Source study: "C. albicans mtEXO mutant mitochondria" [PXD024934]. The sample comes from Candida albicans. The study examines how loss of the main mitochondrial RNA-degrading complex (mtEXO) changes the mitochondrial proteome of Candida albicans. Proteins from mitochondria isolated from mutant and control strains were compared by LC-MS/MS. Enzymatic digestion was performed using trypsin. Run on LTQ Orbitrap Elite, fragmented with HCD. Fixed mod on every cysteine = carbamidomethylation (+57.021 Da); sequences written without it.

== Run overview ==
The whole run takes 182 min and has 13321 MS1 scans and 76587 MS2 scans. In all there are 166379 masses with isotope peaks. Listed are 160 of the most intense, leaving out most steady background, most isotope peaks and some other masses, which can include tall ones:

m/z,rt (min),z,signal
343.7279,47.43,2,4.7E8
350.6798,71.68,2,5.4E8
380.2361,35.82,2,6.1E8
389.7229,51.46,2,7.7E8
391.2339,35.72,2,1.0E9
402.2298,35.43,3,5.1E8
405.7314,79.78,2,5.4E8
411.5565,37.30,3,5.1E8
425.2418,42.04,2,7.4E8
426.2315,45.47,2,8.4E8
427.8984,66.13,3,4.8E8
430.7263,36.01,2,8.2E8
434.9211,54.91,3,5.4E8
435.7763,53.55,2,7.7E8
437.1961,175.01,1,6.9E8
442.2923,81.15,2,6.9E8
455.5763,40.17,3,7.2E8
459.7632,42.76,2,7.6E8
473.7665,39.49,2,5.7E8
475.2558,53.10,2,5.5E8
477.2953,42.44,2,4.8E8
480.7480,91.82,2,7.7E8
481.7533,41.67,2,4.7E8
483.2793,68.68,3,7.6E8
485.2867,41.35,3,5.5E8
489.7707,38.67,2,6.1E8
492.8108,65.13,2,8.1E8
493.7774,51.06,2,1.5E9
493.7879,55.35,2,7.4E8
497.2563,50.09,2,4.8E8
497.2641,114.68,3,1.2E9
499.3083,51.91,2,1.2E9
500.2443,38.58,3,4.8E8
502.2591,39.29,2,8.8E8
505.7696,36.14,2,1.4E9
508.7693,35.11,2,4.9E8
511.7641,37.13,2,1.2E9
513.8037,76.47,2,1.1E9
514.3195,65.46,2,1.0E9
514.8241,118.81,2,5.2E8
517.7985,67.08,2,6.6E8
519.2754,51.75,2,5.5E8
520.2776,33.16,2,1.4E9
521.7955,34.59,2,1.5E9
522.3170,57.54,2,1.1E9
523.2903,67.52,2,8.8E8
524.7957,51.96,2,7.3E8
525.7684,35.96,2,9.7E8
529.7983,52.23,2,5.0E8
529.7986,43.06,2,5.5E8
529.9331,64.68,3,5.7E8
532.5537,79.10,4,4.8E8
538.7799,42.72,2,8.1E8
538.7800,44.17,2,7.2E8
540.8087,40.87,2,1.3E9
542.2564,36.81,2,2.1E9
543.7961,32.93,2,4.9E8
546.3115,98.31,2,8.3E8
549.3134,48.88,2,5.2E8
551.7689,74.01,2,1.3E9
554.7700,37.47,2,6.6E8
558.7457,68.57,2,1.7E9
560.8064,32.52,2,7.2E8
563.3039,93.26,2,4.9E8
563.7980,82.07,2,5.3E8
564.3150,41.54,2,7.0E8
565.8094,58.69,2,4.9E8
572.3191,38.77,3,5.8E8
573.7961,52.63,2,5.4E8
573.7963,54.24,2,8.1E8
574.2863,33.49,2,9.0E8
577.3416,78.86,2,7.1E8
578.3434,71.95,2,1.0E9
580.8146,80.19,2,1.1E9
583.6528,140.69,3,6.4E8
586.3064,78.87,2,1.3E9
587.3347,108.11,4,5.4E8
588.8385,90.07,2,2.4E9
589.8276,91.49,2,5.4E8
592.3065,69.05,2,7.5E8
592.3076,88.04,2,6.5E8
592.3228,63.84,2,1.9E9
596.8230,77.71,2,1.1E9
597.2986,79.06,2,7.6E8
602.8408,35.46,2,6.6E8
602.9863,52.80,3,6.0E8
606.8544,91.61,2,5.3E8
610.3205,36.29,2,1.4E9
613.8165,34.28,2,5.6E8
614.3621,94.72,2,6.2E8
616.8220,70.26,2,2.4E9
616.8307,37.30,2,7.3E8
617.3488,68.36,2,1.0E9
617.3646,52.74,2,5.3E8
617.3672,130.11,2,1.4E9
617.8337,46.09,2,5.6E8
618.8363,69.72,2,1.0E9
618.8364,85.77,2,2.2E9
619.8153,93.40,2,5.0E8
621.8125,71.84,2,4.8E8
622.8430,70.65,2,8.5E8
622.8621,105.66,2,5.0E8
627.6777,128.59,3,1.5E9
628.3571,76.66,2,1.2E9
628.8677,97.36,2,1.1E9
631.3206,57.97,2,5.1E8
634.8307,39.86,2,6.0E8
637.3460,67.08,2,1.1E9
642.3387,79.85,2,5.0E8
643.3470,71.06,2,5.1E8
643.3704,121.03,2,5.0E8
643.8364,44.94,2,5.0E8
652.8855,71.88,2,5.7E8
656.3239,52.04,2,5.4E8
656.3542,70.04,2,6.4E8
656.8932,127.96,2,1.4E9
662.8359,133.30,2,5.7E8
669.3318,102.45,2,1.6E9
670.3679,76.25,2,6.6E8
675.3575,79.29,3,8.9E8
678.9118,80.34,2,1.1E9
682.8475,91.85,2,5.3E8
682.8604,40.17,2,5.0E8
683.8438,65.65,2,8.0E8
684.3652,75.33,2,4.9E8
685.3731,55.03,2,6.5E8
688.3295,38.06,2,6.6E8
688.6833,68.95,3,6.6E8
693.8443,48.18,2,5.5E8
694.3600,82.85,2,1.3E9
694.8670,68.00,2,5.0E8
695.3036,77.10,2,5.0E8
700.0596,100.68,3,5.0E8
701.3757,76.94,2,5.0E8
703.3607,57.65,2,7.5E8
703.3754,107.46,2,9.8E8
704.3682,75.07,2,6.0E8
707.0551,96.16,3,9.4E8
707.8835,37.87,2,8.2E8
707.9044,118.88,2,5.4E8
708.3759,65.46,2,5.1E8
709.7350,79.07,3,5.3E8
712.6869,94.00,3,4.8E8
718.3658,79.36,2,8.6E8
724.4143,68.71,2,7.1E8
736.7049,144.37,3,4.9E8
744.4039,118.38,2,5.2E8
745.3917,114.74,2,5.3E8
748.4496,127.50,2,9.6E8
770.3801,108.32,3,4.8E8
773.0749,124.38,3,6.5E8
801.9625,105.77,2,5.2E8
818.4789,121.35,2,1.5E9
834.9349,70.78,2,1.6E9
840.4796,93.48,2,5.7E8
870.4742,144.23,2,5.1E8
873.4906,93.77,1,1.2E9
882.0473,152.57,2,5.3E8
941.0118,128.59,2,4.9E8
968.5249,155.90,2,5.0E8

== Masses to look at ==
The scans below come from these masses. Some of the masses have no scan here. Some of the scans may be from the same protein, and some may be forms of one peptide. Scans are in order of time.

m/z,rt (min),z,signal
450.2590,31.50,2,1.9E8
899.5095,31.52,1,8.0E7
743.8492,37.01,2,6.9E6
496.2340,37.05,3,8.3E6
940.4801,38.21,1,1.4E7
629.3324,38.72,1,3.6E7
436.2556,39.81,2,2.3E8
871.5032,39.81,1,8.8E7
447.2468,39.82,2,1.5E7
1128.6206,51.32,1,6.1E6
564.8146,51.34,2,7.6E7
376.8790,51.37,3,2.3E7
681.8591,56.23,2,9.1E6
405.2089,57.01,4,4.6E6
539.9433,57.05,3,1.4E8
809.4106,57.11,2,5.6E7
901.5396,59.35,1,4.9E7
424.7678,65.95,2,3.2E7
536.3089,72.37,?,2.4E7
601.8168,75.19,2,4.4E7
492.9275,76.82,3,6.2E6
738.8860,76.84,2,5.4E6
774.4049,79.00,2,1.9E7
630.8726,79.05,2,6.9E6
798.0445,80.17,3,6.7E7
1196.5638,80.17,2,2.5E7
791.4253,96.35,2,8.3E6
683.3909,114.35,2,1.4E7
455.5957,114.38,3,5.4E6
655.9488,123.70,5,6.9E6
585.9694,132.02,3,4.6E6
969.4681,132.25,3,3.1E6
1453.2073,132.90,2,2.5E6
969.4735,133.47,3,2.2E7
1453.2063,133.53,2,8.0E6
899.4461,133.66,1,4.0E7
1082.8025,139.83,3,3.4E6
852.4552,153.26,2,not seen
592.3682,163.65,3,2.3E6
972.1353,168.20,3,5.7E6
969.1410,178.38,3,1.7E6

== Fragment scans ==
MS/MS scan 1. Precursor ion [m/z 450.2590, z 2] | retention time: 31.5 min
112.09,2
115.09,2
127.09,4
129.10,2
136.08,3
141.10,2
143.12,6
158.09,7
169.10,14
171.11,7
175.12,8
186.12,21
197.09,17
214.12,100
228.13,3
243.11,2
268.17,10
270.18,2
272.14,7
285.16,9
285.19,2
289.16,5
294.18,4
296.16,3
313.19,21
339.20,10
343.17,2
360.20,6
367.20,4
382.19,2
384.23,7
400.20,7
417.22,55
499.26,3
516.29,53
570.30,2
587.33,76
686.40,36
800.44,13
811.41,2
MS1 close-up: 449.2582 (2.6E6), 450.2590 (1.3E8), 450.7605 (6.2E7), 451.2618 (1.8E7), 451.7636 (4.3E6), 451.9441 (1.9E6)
What each peak is:
ion	m/z
immonium R-NH3	112.09
VA-CO internal	143.12
y1-NH3	158.09
VA internal	171.11
y1	175.12
a2	186.12
b2-NH3	197.09
b2	214.12
AVG internal	228.13
GAGG internal	243.11
VAV internal	270.18
y3-NH3	272.14
NVA internal	285.16
a3	285.19
y3	289.16
b3-NH3	296.16
b3	313.19
y4-NH3	343.17
y4	360.20
b4-NH3	367.20
b4	384.23
y5-NH3	400.20
y5	417.22
y6-NH3	499.26
y6	516.29
y7-NH3	570.30
y7	587.33
y8	686.40
y9	800.44
Best hit: VNVAVGAGGR
Chance of being right: 0.99
Protein: NAD-dependent epimerase/dehydratase domain-containing protein (CAALFM_C301610WA, A0A1D8PJA6)

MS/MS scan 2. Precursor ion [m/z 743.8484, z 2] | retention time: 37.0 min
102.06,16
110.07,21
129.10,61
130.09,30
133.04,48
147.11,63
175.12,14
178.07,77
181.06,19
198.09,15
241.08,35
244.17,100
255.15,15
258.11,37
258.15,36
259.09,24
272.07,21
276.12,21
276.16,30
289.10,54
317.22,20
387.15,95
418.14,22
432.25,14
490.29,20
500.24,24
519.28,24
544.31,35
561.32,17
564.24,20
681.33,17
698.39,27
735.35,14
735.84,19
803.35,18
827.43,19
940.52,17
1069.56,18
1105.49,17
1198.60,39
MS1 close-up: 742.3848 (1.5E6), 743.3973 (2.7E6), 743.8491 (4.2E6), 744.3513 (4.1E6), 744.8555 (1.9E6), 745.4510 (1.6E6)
What each peak is:
ion	m/z
immonium E	102.06
immonium H	110.07
y1-H2O	129.10
y1-NH3	130.09
a1	133.04
y1	147.11
EE-H2O internal	241.08
QE internal	258.11
y2-H2O	258.15
EE internal	259.09
b2-NH3	272.07
y2	276.16
b2	289.10
QEE internal	387.15
b3	418.14
y4	490.29
QEEL internal	500.24
y5	561.32
y6	698.39
y7	827.43
y8	940.52
y9	1069.56
y10	1198.60
Best hit: CQEELEHATIEK
Chance of being right: 0.99
Protein: CTP synthase (URA7, Q5AK79)

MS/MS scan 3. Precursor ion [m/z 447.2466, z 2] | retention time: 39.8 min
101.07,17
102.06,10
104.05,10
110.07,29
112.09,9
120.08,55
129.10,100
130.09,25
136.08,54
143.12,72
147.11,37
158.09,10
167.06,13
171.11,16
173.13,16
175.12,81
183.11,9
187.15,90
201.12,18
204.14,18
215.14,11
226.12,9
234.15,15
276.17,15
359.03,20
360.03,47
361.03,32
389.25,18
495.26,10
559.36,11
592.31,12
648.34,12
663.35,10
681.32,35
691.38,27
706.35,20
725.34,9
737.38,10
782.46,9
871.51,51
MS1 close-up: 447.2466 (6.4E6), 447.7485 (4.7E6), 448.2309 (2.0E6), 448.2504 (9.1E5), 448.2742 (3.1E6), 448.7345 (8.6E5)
What each peak is: none
Best hit: no peptide assigned

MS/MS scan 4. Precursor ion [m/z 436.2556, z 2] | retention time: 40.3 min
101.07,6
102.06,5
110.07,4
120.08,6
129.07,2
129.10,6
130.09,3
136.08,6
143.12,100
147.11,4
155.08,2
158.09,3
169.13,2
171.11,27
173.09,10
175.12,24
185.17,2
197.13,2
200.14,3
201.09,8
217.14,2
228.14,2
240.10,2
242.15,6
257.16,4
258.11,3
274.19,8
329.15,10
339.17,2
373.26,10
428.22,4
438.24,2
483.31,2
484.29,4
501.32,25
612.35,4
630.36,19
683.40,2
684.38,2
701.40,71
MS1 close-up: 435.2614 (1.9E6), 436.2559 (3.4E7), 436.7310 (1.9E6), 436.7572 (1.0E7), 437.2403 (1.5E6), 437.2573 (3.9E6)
What each peak is:
ion	m/z
immonium Q	101.07
immonium E	102.06
a2	143.12
y1-NH3	158.09
b2	171.11
AE-CO internal	173.09
y1	175.12
QV-CO internal	200.14
AE internal	201.09
QV internal	228.14
EQ-H2O internal	240.10
b3	242.15
y2-NH3	257.16
EQ internal	258.11
y2	274.19
AEQ internal	329.15
y3	373.26
AEQV internal	428.22
y4-H2O	483.31
y4-NH3	484.29
y4	501.32
y5-H2O	612.35
y5	630.36
y6	701.40
Best hit: GIAEQVVR
Chance of being right: 0.99
Protein: NAD-dependent epimerase/dehydratase domain-containing protein (CAALFM_C301610WA, A0A1D8PJA6)

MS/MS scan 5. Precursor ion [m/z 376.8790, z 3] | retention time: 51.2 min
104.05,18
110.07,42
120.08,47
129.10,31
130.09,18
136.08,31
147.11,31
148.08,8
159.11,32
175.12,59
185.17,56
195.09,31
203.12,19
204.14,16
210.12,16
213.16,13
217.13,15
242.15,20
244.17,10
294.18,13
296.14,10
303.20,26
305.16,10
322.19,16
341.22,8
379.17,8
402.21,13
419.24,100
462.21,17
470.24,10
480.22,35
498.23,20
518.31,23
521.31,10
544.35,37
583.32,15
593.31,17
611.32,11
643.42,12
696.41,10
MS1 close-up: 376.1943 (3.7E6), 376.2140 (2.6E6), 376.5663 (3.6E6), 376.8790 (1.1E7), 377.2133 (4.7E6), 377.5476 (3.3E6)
What each peak is:
ion	m/z
immonium H	110.07
immonium F	120.08
y1	175.12
IV-CO internal	185.17
b2	195.09
y3^2+	210.12
IV internal	213.16
b3	296.14
y2-NH3	305.16
y2	322.19
b4-H2O	379.17
y3-NH3	402.21
y3	419.24
a5	470.24
b5-H2O	480.22
b5	498.23
y4	518.31
a6	583.32
b6-H2O	593.31
b6	611.32
Best hit: HGTTTIVPFR
Chance of being right: 0.99
Protein: NAD-dependent epimerase/dehydratase domain-containing protein (CAALFM_C301610WA, A0A1D8PJA6)

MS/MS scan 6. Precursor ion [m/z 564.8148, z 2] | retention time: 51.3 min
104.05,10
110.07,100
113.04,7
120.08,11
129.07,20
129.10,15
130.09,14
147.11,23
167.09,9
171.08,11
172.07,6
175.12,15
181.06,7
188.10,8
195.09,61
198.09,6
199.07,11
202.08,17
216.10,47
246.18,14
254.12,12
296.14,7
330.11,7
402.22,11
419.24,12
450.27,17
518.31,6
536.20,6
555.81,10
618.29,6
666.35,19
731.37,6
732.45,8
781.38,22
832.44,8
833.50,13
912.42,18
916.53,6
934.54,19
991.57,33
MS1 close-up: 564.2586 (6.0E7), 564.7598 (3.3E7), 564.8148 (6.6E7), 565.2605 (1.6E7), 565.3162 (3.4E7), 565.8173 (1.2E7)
Same neutral mass as scan 5, in a different charge state and at about the same time. Recurring here: that scan's b2, b3, y1, y3 and y4.
What each peak is:
ion	m/z
immonium H	110.07
immonium F	120.08
a2	167.09
y1	175.12
b2	195.09
b3	296.14
y3-NH3	402.22
y3	419.24
y4	518.31
precursor-H2O^2+	555.81
y6	732.45
y7	833.50
y8-H2O	916.53
y8	934.54
y9	991.57
Best hit: HGTTTIVPFR
Chance of being right: 0.99
Protein: NAD-dependent epimerase/dehydratase domain-containing protein (CAALFM_C301610WA, A0A1D8PJA6)
Probably co-isolated: TNMDTDGFVK, charge 2, m/z 564.26; its peaks: y1 147.11, b2 216.10, y2 246.18, y4 450.27, y6 666.35, y7 781.38, y8 912.42

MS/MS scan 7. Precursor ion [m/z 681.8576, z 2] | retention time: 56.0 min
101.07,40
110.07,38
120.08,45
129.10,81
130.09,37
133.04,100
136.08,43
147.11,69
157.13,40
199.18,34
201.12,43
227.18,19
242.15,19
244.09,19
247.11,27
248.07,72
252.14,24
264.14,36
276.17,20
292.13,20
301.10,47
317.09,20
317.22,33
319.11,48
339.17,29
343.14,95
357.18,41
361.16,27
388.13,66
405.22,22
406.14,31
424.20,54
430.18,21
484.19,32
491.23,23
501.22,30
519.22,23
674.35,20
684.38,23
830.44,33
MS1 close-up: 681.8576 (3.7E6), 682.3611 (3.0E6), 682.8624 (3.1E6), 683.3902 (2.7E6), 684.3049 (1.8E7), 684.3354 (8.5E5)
What each peak is:
ion	m/z
a1	101.07
y1-H2O	129.10
y1-NH3	130.09
immonium Y	136.08
y1	147.11
a2	264.14
b2	292.13
y3	317.22
b3	405.22
y6	674.35
y8	830.44
Best hit: QYLQGVNQDGIK
Chance of being right: 0.99
Protein: Phosphatidate phosphatase (SMP2, Q5ALW4)

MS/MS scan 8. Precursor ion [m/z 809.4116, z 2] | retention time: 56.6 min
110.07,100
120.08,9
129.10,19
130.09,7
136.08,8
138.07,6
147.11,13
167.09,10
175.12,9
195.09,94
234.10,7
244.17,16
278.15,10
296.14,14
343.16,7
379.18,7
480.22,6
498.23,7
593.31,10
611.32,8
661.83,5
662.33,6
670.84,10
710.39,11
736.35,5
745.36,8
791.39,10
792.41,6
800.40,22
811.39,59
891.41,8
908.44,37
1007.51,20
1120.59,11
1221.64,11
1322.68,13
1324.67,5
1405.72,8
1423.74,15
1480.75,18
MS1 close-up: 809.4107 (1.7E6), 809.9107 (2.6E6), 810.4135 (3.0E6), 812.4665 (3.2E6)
Relative to scan 5, the neutral mass is about 489.19 Da heavier. Recurring here: scan 5's b2, b3, b5 and b6. Shifted by that mass: that scan's y2 to 811.39 (y6 here), y3 to 908.44 (y7 here), y4 to 1007.51 (y8 here).
What each peak is:
ion	m/z
immonium H	110.07
immonium F	120.08
y1-H2O	129.10
y1-NH3	130.09
y1	147.11
a2	167.09
b2	195.09
y2	278.15
b3	296.14
b4-H2O	379.18
b5-H2O	480.22
b5	498.23
b6-H2O	593.31
b6	611.32
b12-H2O^2+	661.83
b12-NH3^2+	662.33
b12^2+	670.84
b7	710.39
b13^2+	736.35
precursor-H2O^2+	800.40
y6	811.39
y7-NH3	891.41
y7	908.44
y8	1007.51
y9	1120.59
y10	1221.64
y11	1322.68
y12-H2O	1405.72
y12	1423.74
y13	1480.75
Best hit: HGTTTIVPFRDDMK
Chance of being right: 0.99
Protein: NAD-dependent epimerase/dehydratase domain-containing protein (CAALFM_C301610WA, A0A1D8PJA6)

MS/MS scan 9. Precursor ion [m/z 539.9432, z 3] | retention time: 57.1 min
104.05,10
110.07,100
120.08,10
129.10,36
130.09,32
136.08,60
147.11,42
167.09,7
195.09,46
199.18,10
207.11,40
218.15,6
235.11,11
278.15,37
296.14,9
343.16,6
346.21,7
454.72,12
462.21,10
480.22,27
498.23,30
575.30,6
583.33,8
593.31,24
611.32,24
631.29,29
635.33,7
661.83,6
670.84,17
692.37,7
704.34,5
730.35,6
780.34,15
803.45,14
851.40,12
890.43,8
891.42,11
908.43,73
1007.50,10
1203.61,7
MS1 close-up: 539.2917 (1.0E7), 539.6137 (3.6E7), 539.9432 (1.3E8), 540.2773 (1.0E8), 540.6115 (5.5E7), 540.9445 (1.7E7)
The same neutral mass as scan 8, at another charge. The peaks in common include scan 8's b3, b5, b6, b12^2+, y1, y2, y7 and y8.
What each peak is:
ion	m/z
immonium M	104.05
immonium H	110.07
immonium F	120.08
y1-H2O	129.10
y1-NH3	130.09
y1	147.11
a2	167.09
b2	195.09
y2	278.15
b3	296.14
y7^2+	454.72
b5-H2O	480.22
b5	498.23
a6	583.33
b6-H2O	593.31
b6	611.32
PFRDD internal	631.29
b12-H2O^2+	661.83
b12^2+	670.84
y7-H2O	890.43
y7	908.43
y8	1007.50
Best hit: HGTTTIVPFRDDMK
Chance of being right: 0.99
Protein: NAD-dependent epimerase/dehydratase domain-containing protein (CAALFM_C301610WA, A0A1D8PJA6)

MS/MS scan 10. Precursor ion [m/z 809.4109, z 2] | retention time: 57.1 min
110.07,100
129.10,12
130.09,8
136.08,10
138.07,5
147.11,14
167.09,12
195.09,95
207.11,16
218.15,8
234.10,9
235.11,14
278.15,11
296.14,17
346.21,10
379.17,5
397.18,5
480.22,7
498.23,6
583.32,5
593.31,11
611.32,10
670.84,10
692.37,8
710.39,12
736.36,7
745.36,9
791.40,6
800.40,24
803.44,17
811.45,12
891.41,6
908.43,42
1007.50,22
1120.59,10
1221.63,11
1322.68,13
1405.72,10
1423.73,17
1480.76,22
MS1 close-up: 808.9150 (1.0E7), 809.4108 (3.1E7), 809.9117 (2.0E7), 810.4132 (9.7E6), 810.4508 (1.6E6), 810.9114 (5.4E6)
Same neutral mass as scan 9, in a different charge state and at about the same time. Shared peaks include scan 9's b3, b5, b6, b12^2+, y1, y2, y7 and y8.
What each peak is:
ion	m/z
immonium H	110.07
y1-H2O	129.10
y1-NH3	130.09
y1	147.11
a2	167.09
b2	195.09
y2	278.15
b3	296.14
b4-H2O	379.17
b4	397.18
b5-H2O	480.22
b5	498.23
a6	583.32
b6-H2O	593.31
b6	611.32
b12^2+	670.84
b7-H2O	692.37
b7	710.39
b13^2+	736.36
precursor-H2O^2+	800.40
y7-NH3	891.41
y7	908.43
y8	1007.50
y9	1120.59
y10	1221.63
y11	1322.68
y12-H2O	1405.72
y12	1423.73
y13	1480.76
Best hit: HGTTTIVPFRDDMK
Chance of being right: 0.99
Protein: NAD-dependent epimerase/dehydratase domain-containing protein (CAALFM_C301610WA, A0A1D8PJA6)

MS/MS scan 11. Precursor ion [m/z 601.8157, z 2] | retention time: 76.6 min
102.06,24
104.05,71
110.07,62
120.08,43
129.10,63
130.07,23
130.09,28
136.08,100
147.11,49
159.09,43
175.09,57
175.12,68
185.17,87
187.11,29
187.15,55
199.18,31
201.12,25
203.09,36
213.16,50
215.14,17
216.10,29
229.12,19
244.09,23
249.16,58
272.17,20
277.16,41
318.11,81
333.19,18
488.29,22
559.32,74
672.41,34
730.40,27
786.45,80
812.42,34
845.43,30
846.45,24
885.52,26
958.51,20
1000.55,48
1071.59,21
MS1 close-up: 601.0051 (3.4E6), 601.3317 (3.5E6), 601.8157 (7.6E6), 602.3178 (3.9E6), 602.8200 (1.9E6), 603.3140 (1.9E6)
What each peak is:
ion	m/z
immonium E	102.06
immonium M	104.05
a2	175.09
y1	175.12
b2	203.09
b3	318.11
y4	488.29
y5	559.32
y6	672.41
y7	786.45
y8	885.52
y9	1000.55
y10	1071.59
Best hit: MADVNIALAER
Chance of being right: 0.99
Protein: NAD-dependent epimerase/dehydratase domain-containing protein (CAALFM_C301610WA, A0A1D8PJA6)

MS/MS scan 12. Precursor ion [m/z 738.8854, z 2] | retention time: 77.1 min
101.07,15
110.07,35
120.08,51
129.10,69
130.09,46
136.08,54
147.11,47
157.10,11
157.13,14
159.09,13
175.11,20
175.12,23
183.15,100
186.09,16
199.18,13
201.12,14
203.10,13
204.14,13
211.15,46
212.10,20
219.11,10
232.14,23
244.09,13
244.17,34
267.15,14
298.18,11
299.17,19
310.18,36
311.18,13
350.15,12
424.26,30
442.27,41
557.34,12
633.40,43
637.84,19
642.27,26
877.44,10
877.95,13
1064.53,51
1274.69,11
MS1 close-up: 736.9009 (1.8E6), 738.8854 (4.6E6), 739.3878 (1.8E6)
What each peak is:
ion	m/z
y1-H2O	129.10
y1-NH3	130.09
immonium Y	136.08
y1	147.11
a2	175.11
b2	203.10
PIS internal	298.18
y2	310.18
y5	633.40
y11^2+	637.84
PISNDD internal	642.27
y9	1064.53
Best hit: TTPISNDDPLIYK
Chance of being right: 0.90
Protein: Uncharacterized protein (CAALFM_CR06170WA, A0A1D8PT61)

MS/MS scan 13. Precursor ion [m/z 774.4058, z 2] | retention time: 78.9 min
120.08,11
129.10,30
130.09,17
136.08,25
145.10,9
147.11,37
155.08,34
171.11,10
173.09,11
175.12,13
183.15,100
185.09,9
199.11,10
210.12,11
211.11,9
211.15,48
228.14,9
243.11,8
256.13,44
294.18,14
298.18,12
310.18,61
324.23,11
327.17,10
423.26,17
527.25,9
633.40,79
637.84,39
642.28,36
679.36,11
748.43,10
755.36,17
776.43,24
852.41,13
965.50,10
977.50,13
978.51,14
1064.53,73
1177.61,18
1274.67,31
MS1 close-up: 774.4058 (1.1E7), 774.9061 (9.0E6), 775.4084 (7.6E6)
Relative to scan 12, the neutral mass is about 71.04 Da heavier. Shared peaks include scan 12's y1, y2, y5, y9 and y11^2+.
What each peak is:
ion	m/z
y1-H2O	129.10
y1-NH3	130.09
immonium Y	136.08
a2	145.10
y1	147.11
b2-H2O	155.08
TP-CO internal	171.11
b2	173.09
PI-CO internal	183.15
TP internal	199.11
PI internal	211.15
b3-H2O	256.13
PIS internal	298.18
y2	310.18
PLI internal	324.23
y3	423.26
PISND internal	527.25
y5	633.40
y11^2+	637.84
PISNDD internal	642.28
y12-H2O^2+	679.36
y6	748.43
y8	977.50
y8 iso1	978.51
y9	1064.53
y10	1177.61
y11	1274.67
Best hit: ATTPISNDDPLIYK
Chance of being right: 0.99
Protein: Uncharacterized protein (CAALFM_CR06170WA, A0A1D8PT61)

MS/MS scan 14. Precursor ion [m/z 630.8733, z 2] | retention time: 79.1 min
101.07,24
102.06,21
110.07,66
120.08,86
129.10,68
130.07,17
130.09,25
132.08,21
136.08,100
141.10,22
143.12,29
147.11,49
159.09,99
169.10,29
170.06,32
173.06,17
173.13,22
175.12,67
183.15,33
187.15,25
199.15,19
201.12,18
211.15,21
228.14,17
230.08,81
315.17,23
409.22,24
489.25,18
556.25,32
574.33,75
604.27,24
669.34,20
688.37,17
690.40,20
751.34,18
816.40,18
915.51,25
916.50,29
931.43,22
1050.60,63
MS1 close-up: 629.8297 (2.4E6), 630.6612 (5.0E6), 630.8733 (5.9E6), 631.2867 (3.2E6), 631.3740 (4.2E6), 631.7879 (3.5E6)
What each peak is:
ion	m/z
y1	175.12
a2	183.15
b2	211.15
y11^2+	574.33
y10	1050.60
Best hit: LPPGPVILSPDR
Chance of being right: 0.90
Protein: Phosphatidate phosphatase (SMP2, Q5ALW4)

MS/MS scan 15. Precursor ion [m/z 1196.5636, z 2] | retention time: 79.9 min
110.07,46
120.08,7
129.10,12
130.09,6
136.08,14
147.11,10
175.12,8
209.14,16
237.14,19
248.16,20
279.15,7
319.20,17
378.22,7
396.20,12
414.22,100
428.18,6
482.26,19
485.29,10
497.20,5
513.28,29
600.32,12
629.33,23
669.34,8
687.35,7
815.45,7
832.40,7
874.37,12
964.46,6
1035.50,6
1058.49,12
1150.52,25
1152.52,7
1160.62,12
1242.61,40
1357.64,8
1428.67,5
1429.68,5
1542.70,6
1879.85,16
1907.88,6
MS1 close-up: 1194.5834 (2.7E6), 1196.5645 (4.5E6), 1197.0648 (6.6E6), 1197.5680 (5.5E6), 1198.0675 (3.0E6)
What each peak is:
ion	m/z
immonium H	110.07
immonium F	120.08
y1-H2O	129.10
y1-NH3	130.09
immonium Y	136.08
y1	147.11
HV-CO internal	209.14
HV internal	237.14
y2	248.16
y3	319.20
b3-H2O	396.20
b3	414.22
PNSE internal	428.18
y4	482.26
a4	485.29
b4	513.28
b5	600.32
y5	629.33
b6-H2O	669.34
b6	687.35
b7-H2O	832.40
b8	964.46
b9	1035.50
y19^2+	1058.49
b10	1150.52
y11	1242.61
y12	1357.64
y13	1428.67
y13 iso1	1429.68
y14	1542.70
y17	1879.85
Best hit: YIHVSSYNADPNSESVFYATK
Chance of being right: 0.99
Protein: NAD-dependent epimerase/dehydratase domain-containing protein (CAALFM_C301610WA, A0A1D8PJA6)

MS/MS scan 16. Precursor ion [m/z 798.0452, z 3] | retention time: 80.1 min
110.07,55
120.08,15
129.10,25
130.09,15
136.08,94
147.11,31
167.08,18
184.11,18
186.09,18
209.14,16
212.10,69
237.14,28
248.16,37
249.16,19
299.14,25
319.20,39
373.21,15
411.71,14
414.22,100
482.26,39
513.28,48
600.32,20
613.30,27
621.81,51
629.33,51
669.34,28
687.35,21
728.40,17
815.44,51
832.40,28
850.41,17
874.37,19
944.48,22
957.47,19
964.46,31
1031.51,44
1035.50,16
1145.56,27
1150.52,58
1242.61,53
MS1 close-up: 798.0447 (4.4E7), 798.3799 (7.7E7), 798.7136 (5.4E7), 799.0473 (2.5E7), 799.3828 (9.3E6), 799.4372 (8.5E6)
Same neutral mass as scan 15, in a different charge state and at about the same time. Shared peaks include that scan's b9, b10, y1, y2, y3, y4, y5 and y11.
What each peak is:
ion	m/z
immonium H	110.07
immonium F	120.08
y1-H2O	129.10
y1-NH3	130.09
immonium Y	136.08
y1	147.11
PN-CO internal	184.11
NA internal	186.09
HV-CO internal	209.14
PN internal	212.10
HV internal	237.14
y2	248.16
a2	249.16
PNS internal	299.14
y3	319.20
b3	414.22
y4	482.26
b4	513.28
b5	600.32
y11-NH3^2+	613.30
y11^2+	621.81
y5	629.33
b6-H2O	669.34
b6	687.35
y6	728.40
y7	815.44
b7-H2O	832.40
b7	850.41
y8	944.48
b8	964.46
y9	1031.51
b9	1035.50
y10	1145.56
b10	1150.52
y11	1242.61
Best hit: YIHVSSYNADPNSESVFYATK
Chance of being right: 0.99
Protein: NAD-dependent epimerase/dehydratase domain-containing protein (CAALFM_C301610WA, A0A1D8PJA6)

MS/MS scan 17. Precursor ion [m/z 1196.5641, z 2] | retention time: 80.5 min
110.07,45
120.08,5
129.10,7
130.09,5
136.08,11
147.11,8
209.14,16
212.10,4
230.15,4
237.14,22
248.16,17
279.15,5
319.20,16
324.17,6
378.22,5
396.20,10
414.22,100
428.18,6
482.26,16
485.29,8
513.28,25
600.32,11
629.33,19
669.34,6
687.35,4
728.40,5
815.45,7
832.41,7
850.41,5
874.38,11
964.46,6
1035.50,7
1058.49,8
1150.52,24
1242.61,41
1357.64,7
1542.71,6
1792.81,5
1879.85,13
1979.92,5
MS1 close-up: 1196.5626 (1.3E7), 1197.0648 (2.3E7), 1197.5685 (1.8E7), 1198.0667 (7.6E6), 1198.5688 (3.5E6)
Same neutral mass as scan 16, at another charge and at about the same time. Shared peaks include that scan's b10, y1, y2, y3, y4, y5, y6 and y11.
What each peak is:
ion	m/z
immonium H	110.07
immonium F	120.08
y1-H2O	129.10
y1-NH3	130.09
immonium Y	136.08
y1	147.11
HV-CO internal	209.14
PN internal	212.10
y2-H2O	230.15
HV internal	237.14
y2	248.16
y3	319.20
HVS internal	324.17
b3-H2O	396.20
b3	414.22
PNSE internal	428.18
y4	482.26
a4	485.29
b4	513.28
b5	600.32
y5	629.33
b6-H2O	669.34
b6	687.35
y6	728.40
b7-H2O	832.41
b7	850.41
b8	964.46
b9	1035.50
y19^2+	1058.49
b10	1150.52
y11	1242.61
y12	1357.64
y14	1542.71
y16	1792.81
y17	1879.85
Best hit: YIHVSSYNADPNSESVFYATK
Chance of being right: 0.99
Protein: NAD-dependent epimerase/dehydratase domain-containing protein (CAALFM_C301610WA, A0A1D8PJA6)

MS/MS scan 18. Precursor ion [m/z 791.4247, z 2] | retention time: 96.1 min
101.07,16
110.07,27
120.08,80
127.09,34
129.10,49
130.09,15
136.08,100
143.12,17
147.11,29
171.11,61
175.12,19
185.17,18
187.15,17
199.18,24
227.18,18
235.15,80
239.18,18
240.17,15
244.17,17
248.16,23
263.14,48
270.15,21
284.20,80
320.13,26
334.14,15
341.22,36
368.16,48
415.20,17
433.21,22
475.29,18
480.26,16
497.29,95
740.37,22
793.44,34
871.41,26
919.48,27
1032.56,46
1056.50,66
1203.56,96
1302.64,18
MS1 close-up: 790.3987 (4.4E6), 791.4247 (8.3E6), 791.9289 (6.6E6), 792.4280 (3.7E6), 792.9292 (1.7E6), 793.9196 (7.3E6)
What each peak is:
ion	m/z
y1-H2O	129.10
y1-NH3	130.09
immonium Y	136.08
y1	147.11
a2	235.15
y2	248.16
b2	263.14
INI internal	341.22
b4-H2O	433.21
y4	475.29
y8	919.48
y9	1032.56
Best hit: VYTSVLESDINITK
Chance of being right: 0.90
Protein: NAD-dependent epimerase/dehydratase domain-containing protein (CAALFM_C301610WA, A0A1D8PJA6)

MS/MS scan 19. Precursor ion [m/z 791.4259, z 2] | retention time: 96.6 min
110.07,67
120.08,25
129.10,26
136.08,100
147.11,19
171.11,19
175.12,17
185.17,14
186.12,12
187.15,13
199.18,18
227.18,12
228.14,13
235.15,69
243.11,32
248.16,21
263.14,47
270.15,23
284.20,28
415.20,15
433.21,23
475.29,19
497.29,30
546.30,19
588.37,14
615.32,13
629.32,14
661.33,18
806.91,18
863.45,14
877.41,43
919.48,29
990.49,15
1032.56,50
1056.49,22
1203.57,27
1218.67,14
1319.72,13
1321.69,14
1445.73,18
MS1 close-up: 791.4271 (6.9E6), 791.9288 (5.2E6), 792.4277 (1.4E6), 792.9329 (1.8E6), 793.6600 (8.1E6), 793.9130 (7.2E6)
Same precursor as scan 18. Recurring here: scan 18's b2, y1, y2, y4, y8 and y9.
What each peak is:
ion	m/z
y1-H2O	129.10
immonium Y	136.08
y1	147.11
IN internal	228.14
a2	235.15
y2	248.16
b2	263.14
b4-H2O	433.21
y4	475.29
y5	588.37
y8	919.48
y9	1032.56
y11	1218.67
y12	1319.72
Best hit: VYTSVLESDINITK
Chance of being right: 0.99
Protein: NAD-dependent epimerase/dehydratase domain-containing protein (CAALFM_C301610WA, A0A1D8PJA6)

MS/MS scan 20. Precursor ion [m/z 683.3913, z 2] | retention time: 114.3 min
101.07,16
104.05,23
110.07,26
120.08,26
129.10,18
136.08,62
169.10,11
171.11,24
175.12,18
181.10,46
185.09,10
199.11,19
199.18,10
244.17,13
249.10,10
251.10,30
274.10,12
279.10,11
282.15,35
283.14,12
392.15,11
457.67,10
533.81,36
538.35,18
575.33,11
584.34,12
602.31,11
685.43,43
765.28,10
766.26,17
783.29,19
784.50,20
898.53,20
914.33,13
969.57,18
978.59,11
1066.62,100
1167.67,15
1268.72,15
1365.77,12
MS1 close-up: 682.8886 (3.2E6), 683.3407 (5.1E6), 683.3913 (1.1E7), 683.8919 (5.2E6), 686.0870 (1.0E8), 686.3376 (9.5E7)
What each peak is:
ion	m/z
immonium H	110.07
y1	175.12
b3	274.10
y6	685.43
y7	784.50
y9	978.59
Best hit: SDALGHVLNLIGR selected as M+1
Chance of being right: 0.55
Protein: Phosphatidate phosphatase (SMP2, Q5ALW4), if the peptide is right

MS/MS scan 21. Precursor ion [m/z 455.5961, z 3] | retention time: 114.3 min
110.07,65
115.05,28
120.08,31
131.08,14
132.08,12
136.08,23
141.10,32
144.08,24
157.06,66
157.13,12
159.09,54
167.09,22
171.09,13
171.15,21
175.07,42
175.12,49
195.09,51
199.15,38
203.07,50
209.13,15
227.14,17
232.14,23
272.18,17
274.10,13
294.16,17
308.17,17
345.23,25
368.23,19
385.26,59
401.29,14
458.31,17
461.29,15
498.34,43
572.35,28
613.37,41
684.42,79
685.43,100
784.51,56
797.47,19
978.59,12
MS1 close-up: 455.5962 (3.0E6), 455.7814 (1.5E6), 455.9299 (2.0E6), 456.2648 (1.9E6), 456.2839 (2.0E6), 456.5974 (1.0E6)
What each peak is:
ion	m/z
immonium H	110.07
a2	175.07
y1	175.12
b2	203.07
y2	232.14
b3	274.10
GHV internal	294.16
LGH internal	308.17
y3	345.23
y4	458.31
y8^2+	461.29
y5	572.35
y6	685.43
y7	784.51
y9	978.59
Best hit: SDALGHVLNLIGR
Chance of being right: 0.99
Protein: Phosphatidate phosphatase (SMP2, Q5ALW4)

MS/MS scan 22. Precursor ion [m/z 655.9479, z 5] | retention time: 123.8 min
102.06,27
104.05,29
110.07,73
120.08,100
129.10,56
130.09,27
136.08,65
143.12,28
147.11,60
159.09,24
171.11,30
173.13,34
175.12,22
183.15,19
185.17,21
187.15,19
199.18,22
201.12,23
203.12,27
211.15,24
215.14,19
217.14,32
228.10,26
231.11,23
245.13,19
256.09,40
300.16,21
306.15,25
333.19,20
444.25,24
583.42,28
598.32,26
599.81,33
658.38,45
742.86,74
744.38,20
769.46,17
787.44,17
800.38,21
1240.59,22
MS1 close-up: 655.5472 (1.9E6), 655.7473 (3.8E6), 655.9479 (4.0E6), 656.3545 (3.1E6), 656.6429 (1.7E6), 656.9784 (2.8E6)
What each peak is:
ion	m/z
immonium E	102.06
immonium M	104.05
immonium H	110.07
immonium F	120.08
y1-H2O	129.10
y1-NH3	130.09
immonium Y	136.08
a2	143.12
y1	147.11
b2	171.11
y3^2+	187.15
y5	583.42
Best hit: IGMFCHVGPEQVIAVHDVNSTYHVPLLLK selected as M+2
Chance of being right: 0.30
Protein: CTP synthase (URA7, Q5AK79), if the peptide is right

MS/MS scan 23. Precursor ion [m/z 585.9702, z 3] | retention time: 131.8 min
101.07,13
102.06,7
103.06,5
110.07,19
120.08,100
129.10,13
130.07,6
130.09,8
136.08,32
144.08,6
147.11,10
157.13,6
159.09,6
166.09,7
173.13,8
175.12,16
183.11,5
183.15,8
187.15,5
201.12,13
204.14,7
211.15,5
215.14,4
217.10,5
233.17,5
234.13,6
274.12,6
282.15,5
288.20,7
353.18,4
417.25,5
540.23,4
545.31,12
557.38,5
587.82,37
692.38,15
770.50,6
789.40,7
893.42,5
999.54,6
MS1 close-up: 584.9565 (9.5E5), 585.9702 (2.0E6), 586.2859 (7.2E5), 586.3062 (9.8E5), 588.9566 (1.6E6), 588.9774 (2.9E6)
What each peak is:
ion	m/z
immonium Q	101.07
immonium E	102.06
immonium H	110.07
immonium F	120.08
immonium W	159.09
SL-CO internal	173.13
y1	175.12
SL-H2O internal	183.11
SL internal	201.12
a2	274.12
y2	288.20
y3	417.25
b4	540.23
y4	545.31
y5	692.38
Best hit: DWTHPGVASLFQEIR
Chance of being right: 0.90
Protein: Phosphatidate phosphatase (SMP2, Q5ALW4)

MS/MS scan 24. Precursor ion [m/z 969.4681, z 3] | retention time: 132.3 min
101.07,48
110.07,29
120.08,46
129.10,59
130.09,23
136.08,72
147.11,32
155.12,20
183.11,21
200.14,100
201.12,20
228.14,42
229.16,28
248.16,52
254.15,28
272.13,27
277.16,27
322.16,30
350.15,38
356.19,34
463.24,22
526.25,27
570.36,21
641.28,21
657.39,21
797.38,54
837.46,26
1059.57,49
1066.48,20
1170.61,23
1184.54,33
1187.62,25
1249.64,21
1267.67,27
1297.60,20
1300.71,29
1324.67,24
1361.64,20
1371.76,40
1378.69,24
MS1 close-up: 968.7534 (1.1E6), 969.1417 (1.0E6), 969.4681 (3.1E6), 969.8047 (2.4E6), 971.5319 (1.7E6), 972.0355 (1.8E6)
What each peak is:
ion	m/z
immonium Q	101.07
immonium H	110.07
y1-H2O	129.10
y1-NH3	130.09
immonium Y	136.08
y1	147.11
SI-H2O internal	183.11
a2	200.14
SI internal	201.12
b2	228.14
y2	248.16
GVD internal	272.13
b3	356.19
y4	526.25
y5	641.28
y7	797.38
y10	1184.54
y11	1297.60
y12-H2O	1378.69
Best hit: NLQSIEDSVAHSDIVINCIGVDYDTK selected as M+1
Chance of being right: 0.40
Protein: NAD-dependent epimerase/dehydratase domain-containing protein (CAALFM_C301610WA, A0A1D8PJA6), if the peptide is right

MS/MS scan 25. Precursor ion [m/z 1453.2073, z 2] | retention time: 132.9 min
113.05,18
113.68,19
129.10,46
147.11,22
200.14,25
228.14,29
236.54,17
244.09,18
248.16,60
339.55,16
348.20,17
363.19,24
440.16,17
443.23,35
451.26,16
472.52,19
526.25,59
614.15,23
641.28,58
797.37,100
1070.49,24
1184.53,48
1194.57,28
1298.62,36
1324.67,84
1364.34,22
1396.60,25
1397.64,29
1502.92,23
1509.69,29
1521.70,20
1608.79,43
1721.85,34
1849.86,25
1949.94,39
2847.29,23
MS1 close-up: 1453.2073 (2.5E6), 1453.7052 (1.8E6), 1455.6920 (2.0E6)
What each peak is:
ion	m/z
y1-H2O	129.10
y1	147.11
a2	200.14
b2	228.14
y2	248.16
y3	363.19
b4	443.23
y4	526.25
y5	641.28
y7	797.37
y9	1070.49
y10	1184.53
b11	1194.57
b15	1608.79
Best hit: NLQSIEDSVAHSDIVINCIGVDYDTK
Chance of being right: 0.99
Protein: NAD-dependent epimerase/dehydratase domain-containing protein (CAALFM_C301610WA, A0A1D8PJA6)

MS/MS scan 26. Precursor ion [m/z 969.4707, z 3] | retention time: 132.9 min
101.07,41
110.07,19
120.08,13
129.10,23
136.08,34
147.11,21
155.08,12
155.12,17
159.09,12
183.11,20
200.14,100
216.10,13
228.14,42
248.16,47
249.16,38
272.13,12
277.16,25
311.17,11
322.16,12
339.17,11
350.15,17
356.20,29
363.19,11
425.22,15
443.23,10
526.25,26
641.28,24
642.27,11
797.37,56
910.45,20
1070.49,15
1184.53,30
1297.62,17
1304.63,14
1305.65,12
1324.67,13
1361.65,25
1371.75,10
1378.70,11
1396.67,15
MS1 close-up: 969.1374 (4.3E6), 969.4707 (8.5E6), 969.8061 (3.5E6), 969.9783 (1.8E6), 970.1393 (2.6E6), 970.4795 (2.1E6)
What each peak is:
ion	m/z
immonium Q	101.07
immonium H	110.07
y1-H2O	129.10
immonium Y	136.08
y1	147.11
a2	200.14
QS internal	216.10
b2	228.14
y2	248.16
GVD internal	272.13
b3-NH3	339.17
b3	356.20
y3	363.19
b4-H2O	425.22
b4	443.23
y4	526.25
y5	641.28
y7	797.37
y8	910.45
y9	1070.49
y10	1184.53
y11	1297.62
y12	1396.67
Best hit: NLQSIEDSVAHSDIVINCIGVDYDTK selected as M+1
Chance of being right: 0.90
Protein: NAD-dependent epimerase/dehydratase domain-containing protein (CAALFM_C301610WA, A0A1D8PJA6)

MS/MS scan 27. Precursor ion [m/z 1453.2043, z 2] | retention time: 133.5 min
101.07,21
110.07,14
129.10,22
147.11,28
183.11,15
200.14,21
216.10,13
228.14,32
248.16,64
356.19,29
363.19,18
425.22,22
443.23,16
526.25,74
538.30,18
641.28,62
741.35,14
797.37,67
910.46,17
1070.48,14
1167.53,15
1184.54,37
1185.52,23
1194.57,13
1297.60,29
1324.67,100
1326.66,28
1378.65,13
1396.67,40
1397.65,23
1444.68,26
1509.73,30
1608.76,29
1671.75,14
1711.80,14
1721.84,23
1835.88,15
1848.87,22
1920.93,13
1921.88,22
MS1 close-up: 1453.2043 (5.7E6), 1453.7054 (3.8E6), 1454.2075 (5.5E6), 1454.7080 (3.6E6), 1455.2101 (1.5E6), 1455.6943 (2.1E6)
Same precursor as scan 25. Recurring here: that scan's y1, y2, y3, y4, y5, y7, y9 and y10.
What each peak is:
ion	m/z
immonium Q	101.07
immonium H	110.07
y1-H2O	129.10
y1	147.11
a2	200.14
QS internal	216.10
b2	228.14
y2	248.16
b3	356.19
y3	363.19
b4-H2O	425.22
b4	443.23
y4	526.25
b5-H2O	538.30
y5	641.28
y7	797.37
y8	910.46
y9	1070.48
y10	1184.54
b11	1194.57
y11	1297.60
b13-H2O	1378.65
y12	1396.67
precursor-NH3^2+	1444.68
b14	1509.73
b15	1608.76
y15	1711.80
b16	1721.84
b17	1835.88
y16	1848.87
Best hit: NLQSIEDSVAHSDIVINCIGVDYDTK
Chance of being right: 0.99
Protein: NAD-dependent epimerase/dehydratase domain-containing protein (CAALFM_C301610WA, A0A1D8PJA6)

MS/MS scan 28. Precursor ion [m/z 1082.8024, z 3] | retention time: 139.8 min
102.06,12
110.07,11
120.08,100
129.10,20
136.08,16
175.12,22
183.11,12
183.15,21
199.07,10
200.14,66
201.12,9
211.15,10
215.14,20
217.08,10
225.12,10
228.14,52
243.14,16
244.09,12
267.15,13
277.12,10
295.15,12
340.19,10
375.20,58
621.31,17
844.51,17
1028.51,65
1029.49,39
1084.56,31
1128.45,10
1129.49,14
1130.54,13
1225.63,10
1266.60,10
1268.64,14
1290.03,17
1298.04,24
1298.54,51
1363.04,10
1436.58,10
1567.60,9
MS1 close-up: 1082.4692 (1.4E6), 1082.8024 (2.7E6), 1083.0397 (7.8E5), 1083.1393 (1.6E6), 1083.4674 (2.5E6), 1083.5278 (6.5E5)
What each peak is:
ion	m/z
immonium E	102.06
immonium H	110.07
immonium F	120.08
immonium Y	136.08
y1	175.12
PI-CO internal	183.15
a2	200.14
PI internal	211.15
IE-CO internal	215.14
IE-H2O internal	225.12
b2	228.14
IE internal	243.14
NE internal	244.09
FF-CO internal	267.15
FE internal	277.12
FF internal	295.15
EPI internal	340.19
b3	375.20
y6	621.31
y9	1028.51
y20^2+	1128.45
y11	1266.60
y23^2+	1298.04
y23^2+ iso1	1298.54
Best hit: NLFFEPIEGNEDDNDDDHTPFYAGFGNR selected as M+1
Chance of being right: 0.80
Protein: Phosphatidate phosphatase (SMP2, Q5ALW4), if the peptide is right

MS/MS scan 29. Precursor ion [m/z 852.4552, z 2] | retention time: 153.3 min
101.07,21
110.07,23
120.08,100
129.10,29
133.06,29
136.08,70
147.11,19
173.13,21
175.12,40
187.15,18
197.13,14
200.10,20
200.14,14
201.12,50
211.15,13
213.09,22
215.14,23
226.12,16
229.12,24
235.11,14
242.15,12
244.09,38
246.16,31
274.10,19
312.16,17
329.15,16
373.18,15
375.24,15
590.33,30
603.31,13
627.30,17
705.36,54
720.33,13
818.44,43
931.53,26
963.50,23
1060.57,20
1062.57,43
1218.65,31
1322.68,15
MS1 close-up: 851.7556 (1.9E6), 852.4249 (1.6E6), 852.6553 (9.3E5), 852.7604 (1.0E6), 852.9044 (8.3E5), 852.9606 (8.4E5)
What each peak is:
ion	m/z
immonium F	120.08
a2	173.13
y1	175.12
b2	201.12
y2	246.16
TGD internal	274.10
b4	373.18
y5	603.31
y8	963.50
y9	1062.57
y11	1218.65
Best hit: VTGDLGVVNFVEIDAR
Chance of being right: 0.99
Protein: NAD-dependent epimerase/dehydratase domain-containing protein (CAALFM_C301610WA, A0A1D8PJA6)
Probably co-isolated: EVAQEYPDVSLDFELLDNTSLR, charge 3, m/z 851.76; its peaks: b2 229.12, y3 375.24, y5 590.33, y6 705.36, b6 720.33, y7 818.44, y9 1060.57

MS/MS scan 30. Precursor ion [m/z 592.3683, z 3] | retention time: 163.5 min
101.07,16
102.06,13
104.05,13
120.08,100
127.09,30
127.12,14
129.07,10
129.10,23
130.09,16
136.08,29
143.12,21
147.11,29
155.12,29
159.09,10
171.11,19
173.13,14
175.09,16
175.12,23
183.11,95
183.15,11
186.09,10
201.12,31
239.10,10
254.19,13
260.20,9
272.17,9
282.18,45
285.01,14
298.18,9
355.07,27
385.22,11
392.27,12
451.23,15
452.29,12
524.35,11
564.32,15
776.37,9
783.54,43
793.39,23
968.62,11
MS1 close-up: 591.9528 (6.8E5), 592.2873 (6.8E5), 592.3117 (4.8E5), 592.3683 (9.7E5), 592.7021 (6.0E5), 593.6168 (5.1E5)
What each peak is: none
Best hit: no reliable match

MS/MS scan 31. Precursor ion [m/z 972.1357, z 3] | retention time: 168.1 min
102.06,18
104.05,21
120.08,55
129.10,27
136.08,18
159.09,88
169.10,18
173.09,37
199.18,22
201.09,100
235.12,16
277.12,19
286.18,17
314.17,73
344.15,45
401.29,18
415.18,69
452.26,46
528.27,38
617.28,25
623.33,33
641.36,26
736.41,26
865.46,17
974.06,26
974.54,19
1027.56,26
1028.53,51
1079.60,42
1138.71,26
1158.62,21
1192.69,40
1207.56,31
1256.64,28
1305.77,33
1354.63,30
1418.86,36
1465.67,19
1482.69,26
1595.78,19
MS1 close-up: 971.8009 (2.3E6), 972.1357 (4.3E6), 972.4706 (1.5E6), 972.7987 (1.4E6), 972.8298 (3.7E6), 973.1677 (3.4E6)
What each peak is: none
Best hit: no peptide assigned

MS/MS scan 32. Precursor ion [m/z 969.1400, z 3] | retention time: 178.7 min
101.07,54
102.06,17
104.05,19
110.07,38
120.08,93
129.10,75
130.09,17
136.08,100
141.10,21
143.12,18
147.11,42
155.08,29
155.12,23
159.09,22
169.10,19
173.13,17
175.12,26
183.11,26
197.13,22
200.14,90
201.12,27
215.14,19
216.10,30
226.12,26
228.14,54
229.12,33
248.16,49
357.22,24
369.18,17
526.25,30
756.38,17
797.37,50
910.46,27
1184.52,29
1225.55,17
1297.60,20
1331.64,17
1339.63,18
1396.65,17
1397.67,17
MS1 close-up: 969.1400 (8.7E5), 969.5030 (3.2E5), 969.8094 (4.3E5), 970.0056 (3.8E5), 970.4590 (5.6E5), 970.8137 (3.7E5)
Same neutral mass as scan 25, at another charge, but 46 min later. The peaks in common include scan 25's b2, y1, y2, y4, y7 and y10.
What each peak is:
ion	m/z
immonium Q	101.07
immonium E	102.06
immonium H	110.07
y1-H2O	129.10
y1-NH3	130.09
immonium Y	136.08
y1	147.11
SI-CO internal	173.13
SI-H2O internal	183.11
a2	200.14
SI internal	201.12
QS internal	216.10
b2	228.14
DI internal	229.12
y2	248.16
y4	526.25
y7	797.37
y8	910.46
y10	1184.52
y11	1297.60
y24^2+	1339.63
b13	1396.65
Best hit: NLQSIEDSVAHSDIVINCIGVDYDTK
Chance of being right: 0.90
Protein: NAD-dependent epimerase/dehydratase domain-containing protein (CAALFM_C301610WA, A0A1D8PJA6)

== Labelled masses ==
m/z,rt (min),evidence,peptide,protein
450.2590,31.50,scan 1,VNVAVGAGGR,NAD-dependent epimerase/dehydratase domain-containing protein (A0A1D8PJA6)
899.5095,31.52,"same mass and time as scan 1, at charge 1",VNVAVGAGGR,NAD-dependent epimerase/dehydratase domain-containing protein (A0A1D8PJA6)
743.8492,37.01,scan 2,CQEELEHATIEK,URA7
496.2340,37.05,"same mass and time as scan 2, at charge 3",CQEELEHATIEK,URA7
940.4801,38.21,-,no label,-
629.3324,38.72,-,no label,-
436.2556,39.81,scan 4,GIAEQVVR,NAD-dependent epimerase/dehydratase domain-containing protein (A0A1D8PJA6)
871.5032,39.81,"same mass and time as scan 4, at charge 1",GIAEQVVR,NAD-dependent epimerase/dehydratase domain-containing protein (A0A1D8PJA6)
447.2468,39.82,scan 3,no label,-
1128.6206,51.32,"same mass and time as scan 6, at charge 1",HGTTTIVPFR,NAD-dependent epimerase/dehydratase domain-containing protein (A0A1D8PJA6)
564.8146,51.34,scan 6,HGTTTIVPFR,NAD-dependent epimerase/dehydratase domain-containing protein (A0A1D8PJA6)
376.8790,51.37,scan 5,HGTTTIVPFR,NAD-dependent epimerase/dehydratase domain-containing protein (A0A1D8PJA6)
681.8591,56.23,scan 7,QYLQGVNQDGIK,SMP2
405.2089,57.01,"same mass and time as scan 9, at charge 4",HGTTTIVPFRDDMK,NAD-dependent epimerase/dehydratase domain-containing protein (A0A1D8PJA6)
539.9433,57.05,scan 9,HGTTTIVPFRDDMK,NAD-dependent epimerase/dehydratase domain-containing protein (A0A1D8PJA6)
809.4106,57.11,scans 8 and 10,HGTTTIVPFRDDMK,NAD-dependent epimerase/dehydratase domain-containing protein (A0A1D8PJA6)
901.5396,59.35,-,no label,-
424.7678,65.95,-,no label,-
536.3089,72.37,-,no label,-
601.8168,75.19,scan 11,MADVNIALAER,NAD-dependent epimerase/dehydratase domain-containing protein (A0A1D8PJA6)
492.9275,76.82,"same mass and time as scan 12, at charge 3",TTPISNDDPLIYK,Uncharacterized protein (A0A1D8PT61)
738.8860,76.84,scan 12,TTPISNDDPLIYK,Uncharacterized protein (A0A1D8PT61)
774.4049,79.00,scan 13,ATTPISNDDPLIYK,Uncharacterized protein (A0A1D8PT61)
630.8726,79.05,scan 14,LPPGPVILSPDR,SMP2
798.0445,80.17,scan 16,YIHVSSYNADPNSESVFYATK,NAD-dependent epimerase/dehydratase domain-containing protein (A0A1D8PJA6)
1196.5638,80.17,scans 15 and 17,YIHVSSYNADPNSESVFYATK,NAD-dependent epimerase/dehydratase domain-containing protein (A0A1D8PJA6)
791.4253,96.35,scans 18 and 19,VYTSVLESDINITK,NAD-dependent epimerase/dehydratase domain-containing protein (A0A1D8PJA6)
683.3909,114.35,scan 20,SDALGHVLNLIGR selected as M+1 (uncertain),"SMP2, if the peptide is right"
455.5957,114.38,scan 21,SDALGHVLNLIGR,SMP2
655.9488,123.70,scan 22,IGMFCHVGPEQVIAVHDVNSTYHVPLLLK selected as M+2 (only a guess),"URA7, if the peptide is right"
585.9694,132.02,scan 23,DWTHPGVASLFQEIR,SMP2
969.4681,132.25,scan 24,NLQSIEDSVAHSDIVINCIGVDYDTK selected as M+1 (only a guess),"NAD-dependent epimerase/dehydratase domain-containing protein (A0A1D8PJA6), if the peptide is right"
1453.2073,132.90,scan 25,NLQSIEDSVAHSDIVINCIGVDYDTK,NAD-dependent epimerase/dehydratase domain-containing protein (A0A1D8PJA6)
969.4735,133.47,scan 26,NLQSIEDSVAHSDIVINCIGVDYDTK selected as M+1,NAD-dependent epimerase/dehydratase domain-containing protein (A0A1D8PJA6)
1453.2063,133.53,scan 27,NLQSIEDSVAHSDIVINCIGVDYDTK,NAD-dependent epimerase/dehydratase domain-containing protein (A0A1D8PJA6)
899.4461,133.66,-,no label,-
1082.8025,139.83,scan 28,NLFFEPIEGNEDDNDDDHTPFYAGFGNR selected as M+1 (uncertain),"SMP2, if the peptide is right"
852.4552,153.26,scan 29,VTGDLGVVNFVEIDAR,NAD-dependent epimerase/dehydratase domain-containing protein (A0A1D8PJA6)
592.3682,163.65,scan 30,no label,-
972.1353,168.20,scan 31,no label,-
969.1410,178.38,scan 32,NLQSIEDSVAHSDIVINCIGVDYDTK,NAD-dependent epimerase/dehydratase domain-containing protein (A0A1D8PJA6)

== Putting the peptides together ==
- Scans 1, 4, 5, 6, 8, 9, 10, 11, 15, 16, 17, 18, 19, 25, 26, 27, 29 and 32: 9 peptides of NAD-dependent epimerase/dehydratase domain-containing protein (CAALFM_C301610WA, A0A1D8PJA6). These scans cover residues 21-34, 38-47, 75-88, 94-135, 139-149 and 162-190 of its 386 residues. Scan 24 may belong here too.
- Scans 7, 14, 21 and 23: 4 peptides of Phosphatidate phosphatase (SMP2, Q5ALW4). These scans cover residues 342-369 and 391-414 of its 781 residues. Scans 20 and 28 may belong here too.
- Scans 12 and 13: 2 peptides of Uncharacterized protein (CAALFM_CR06170WA, A0A1D8PT61). These scans cover residues 24-37 of its 262 residues.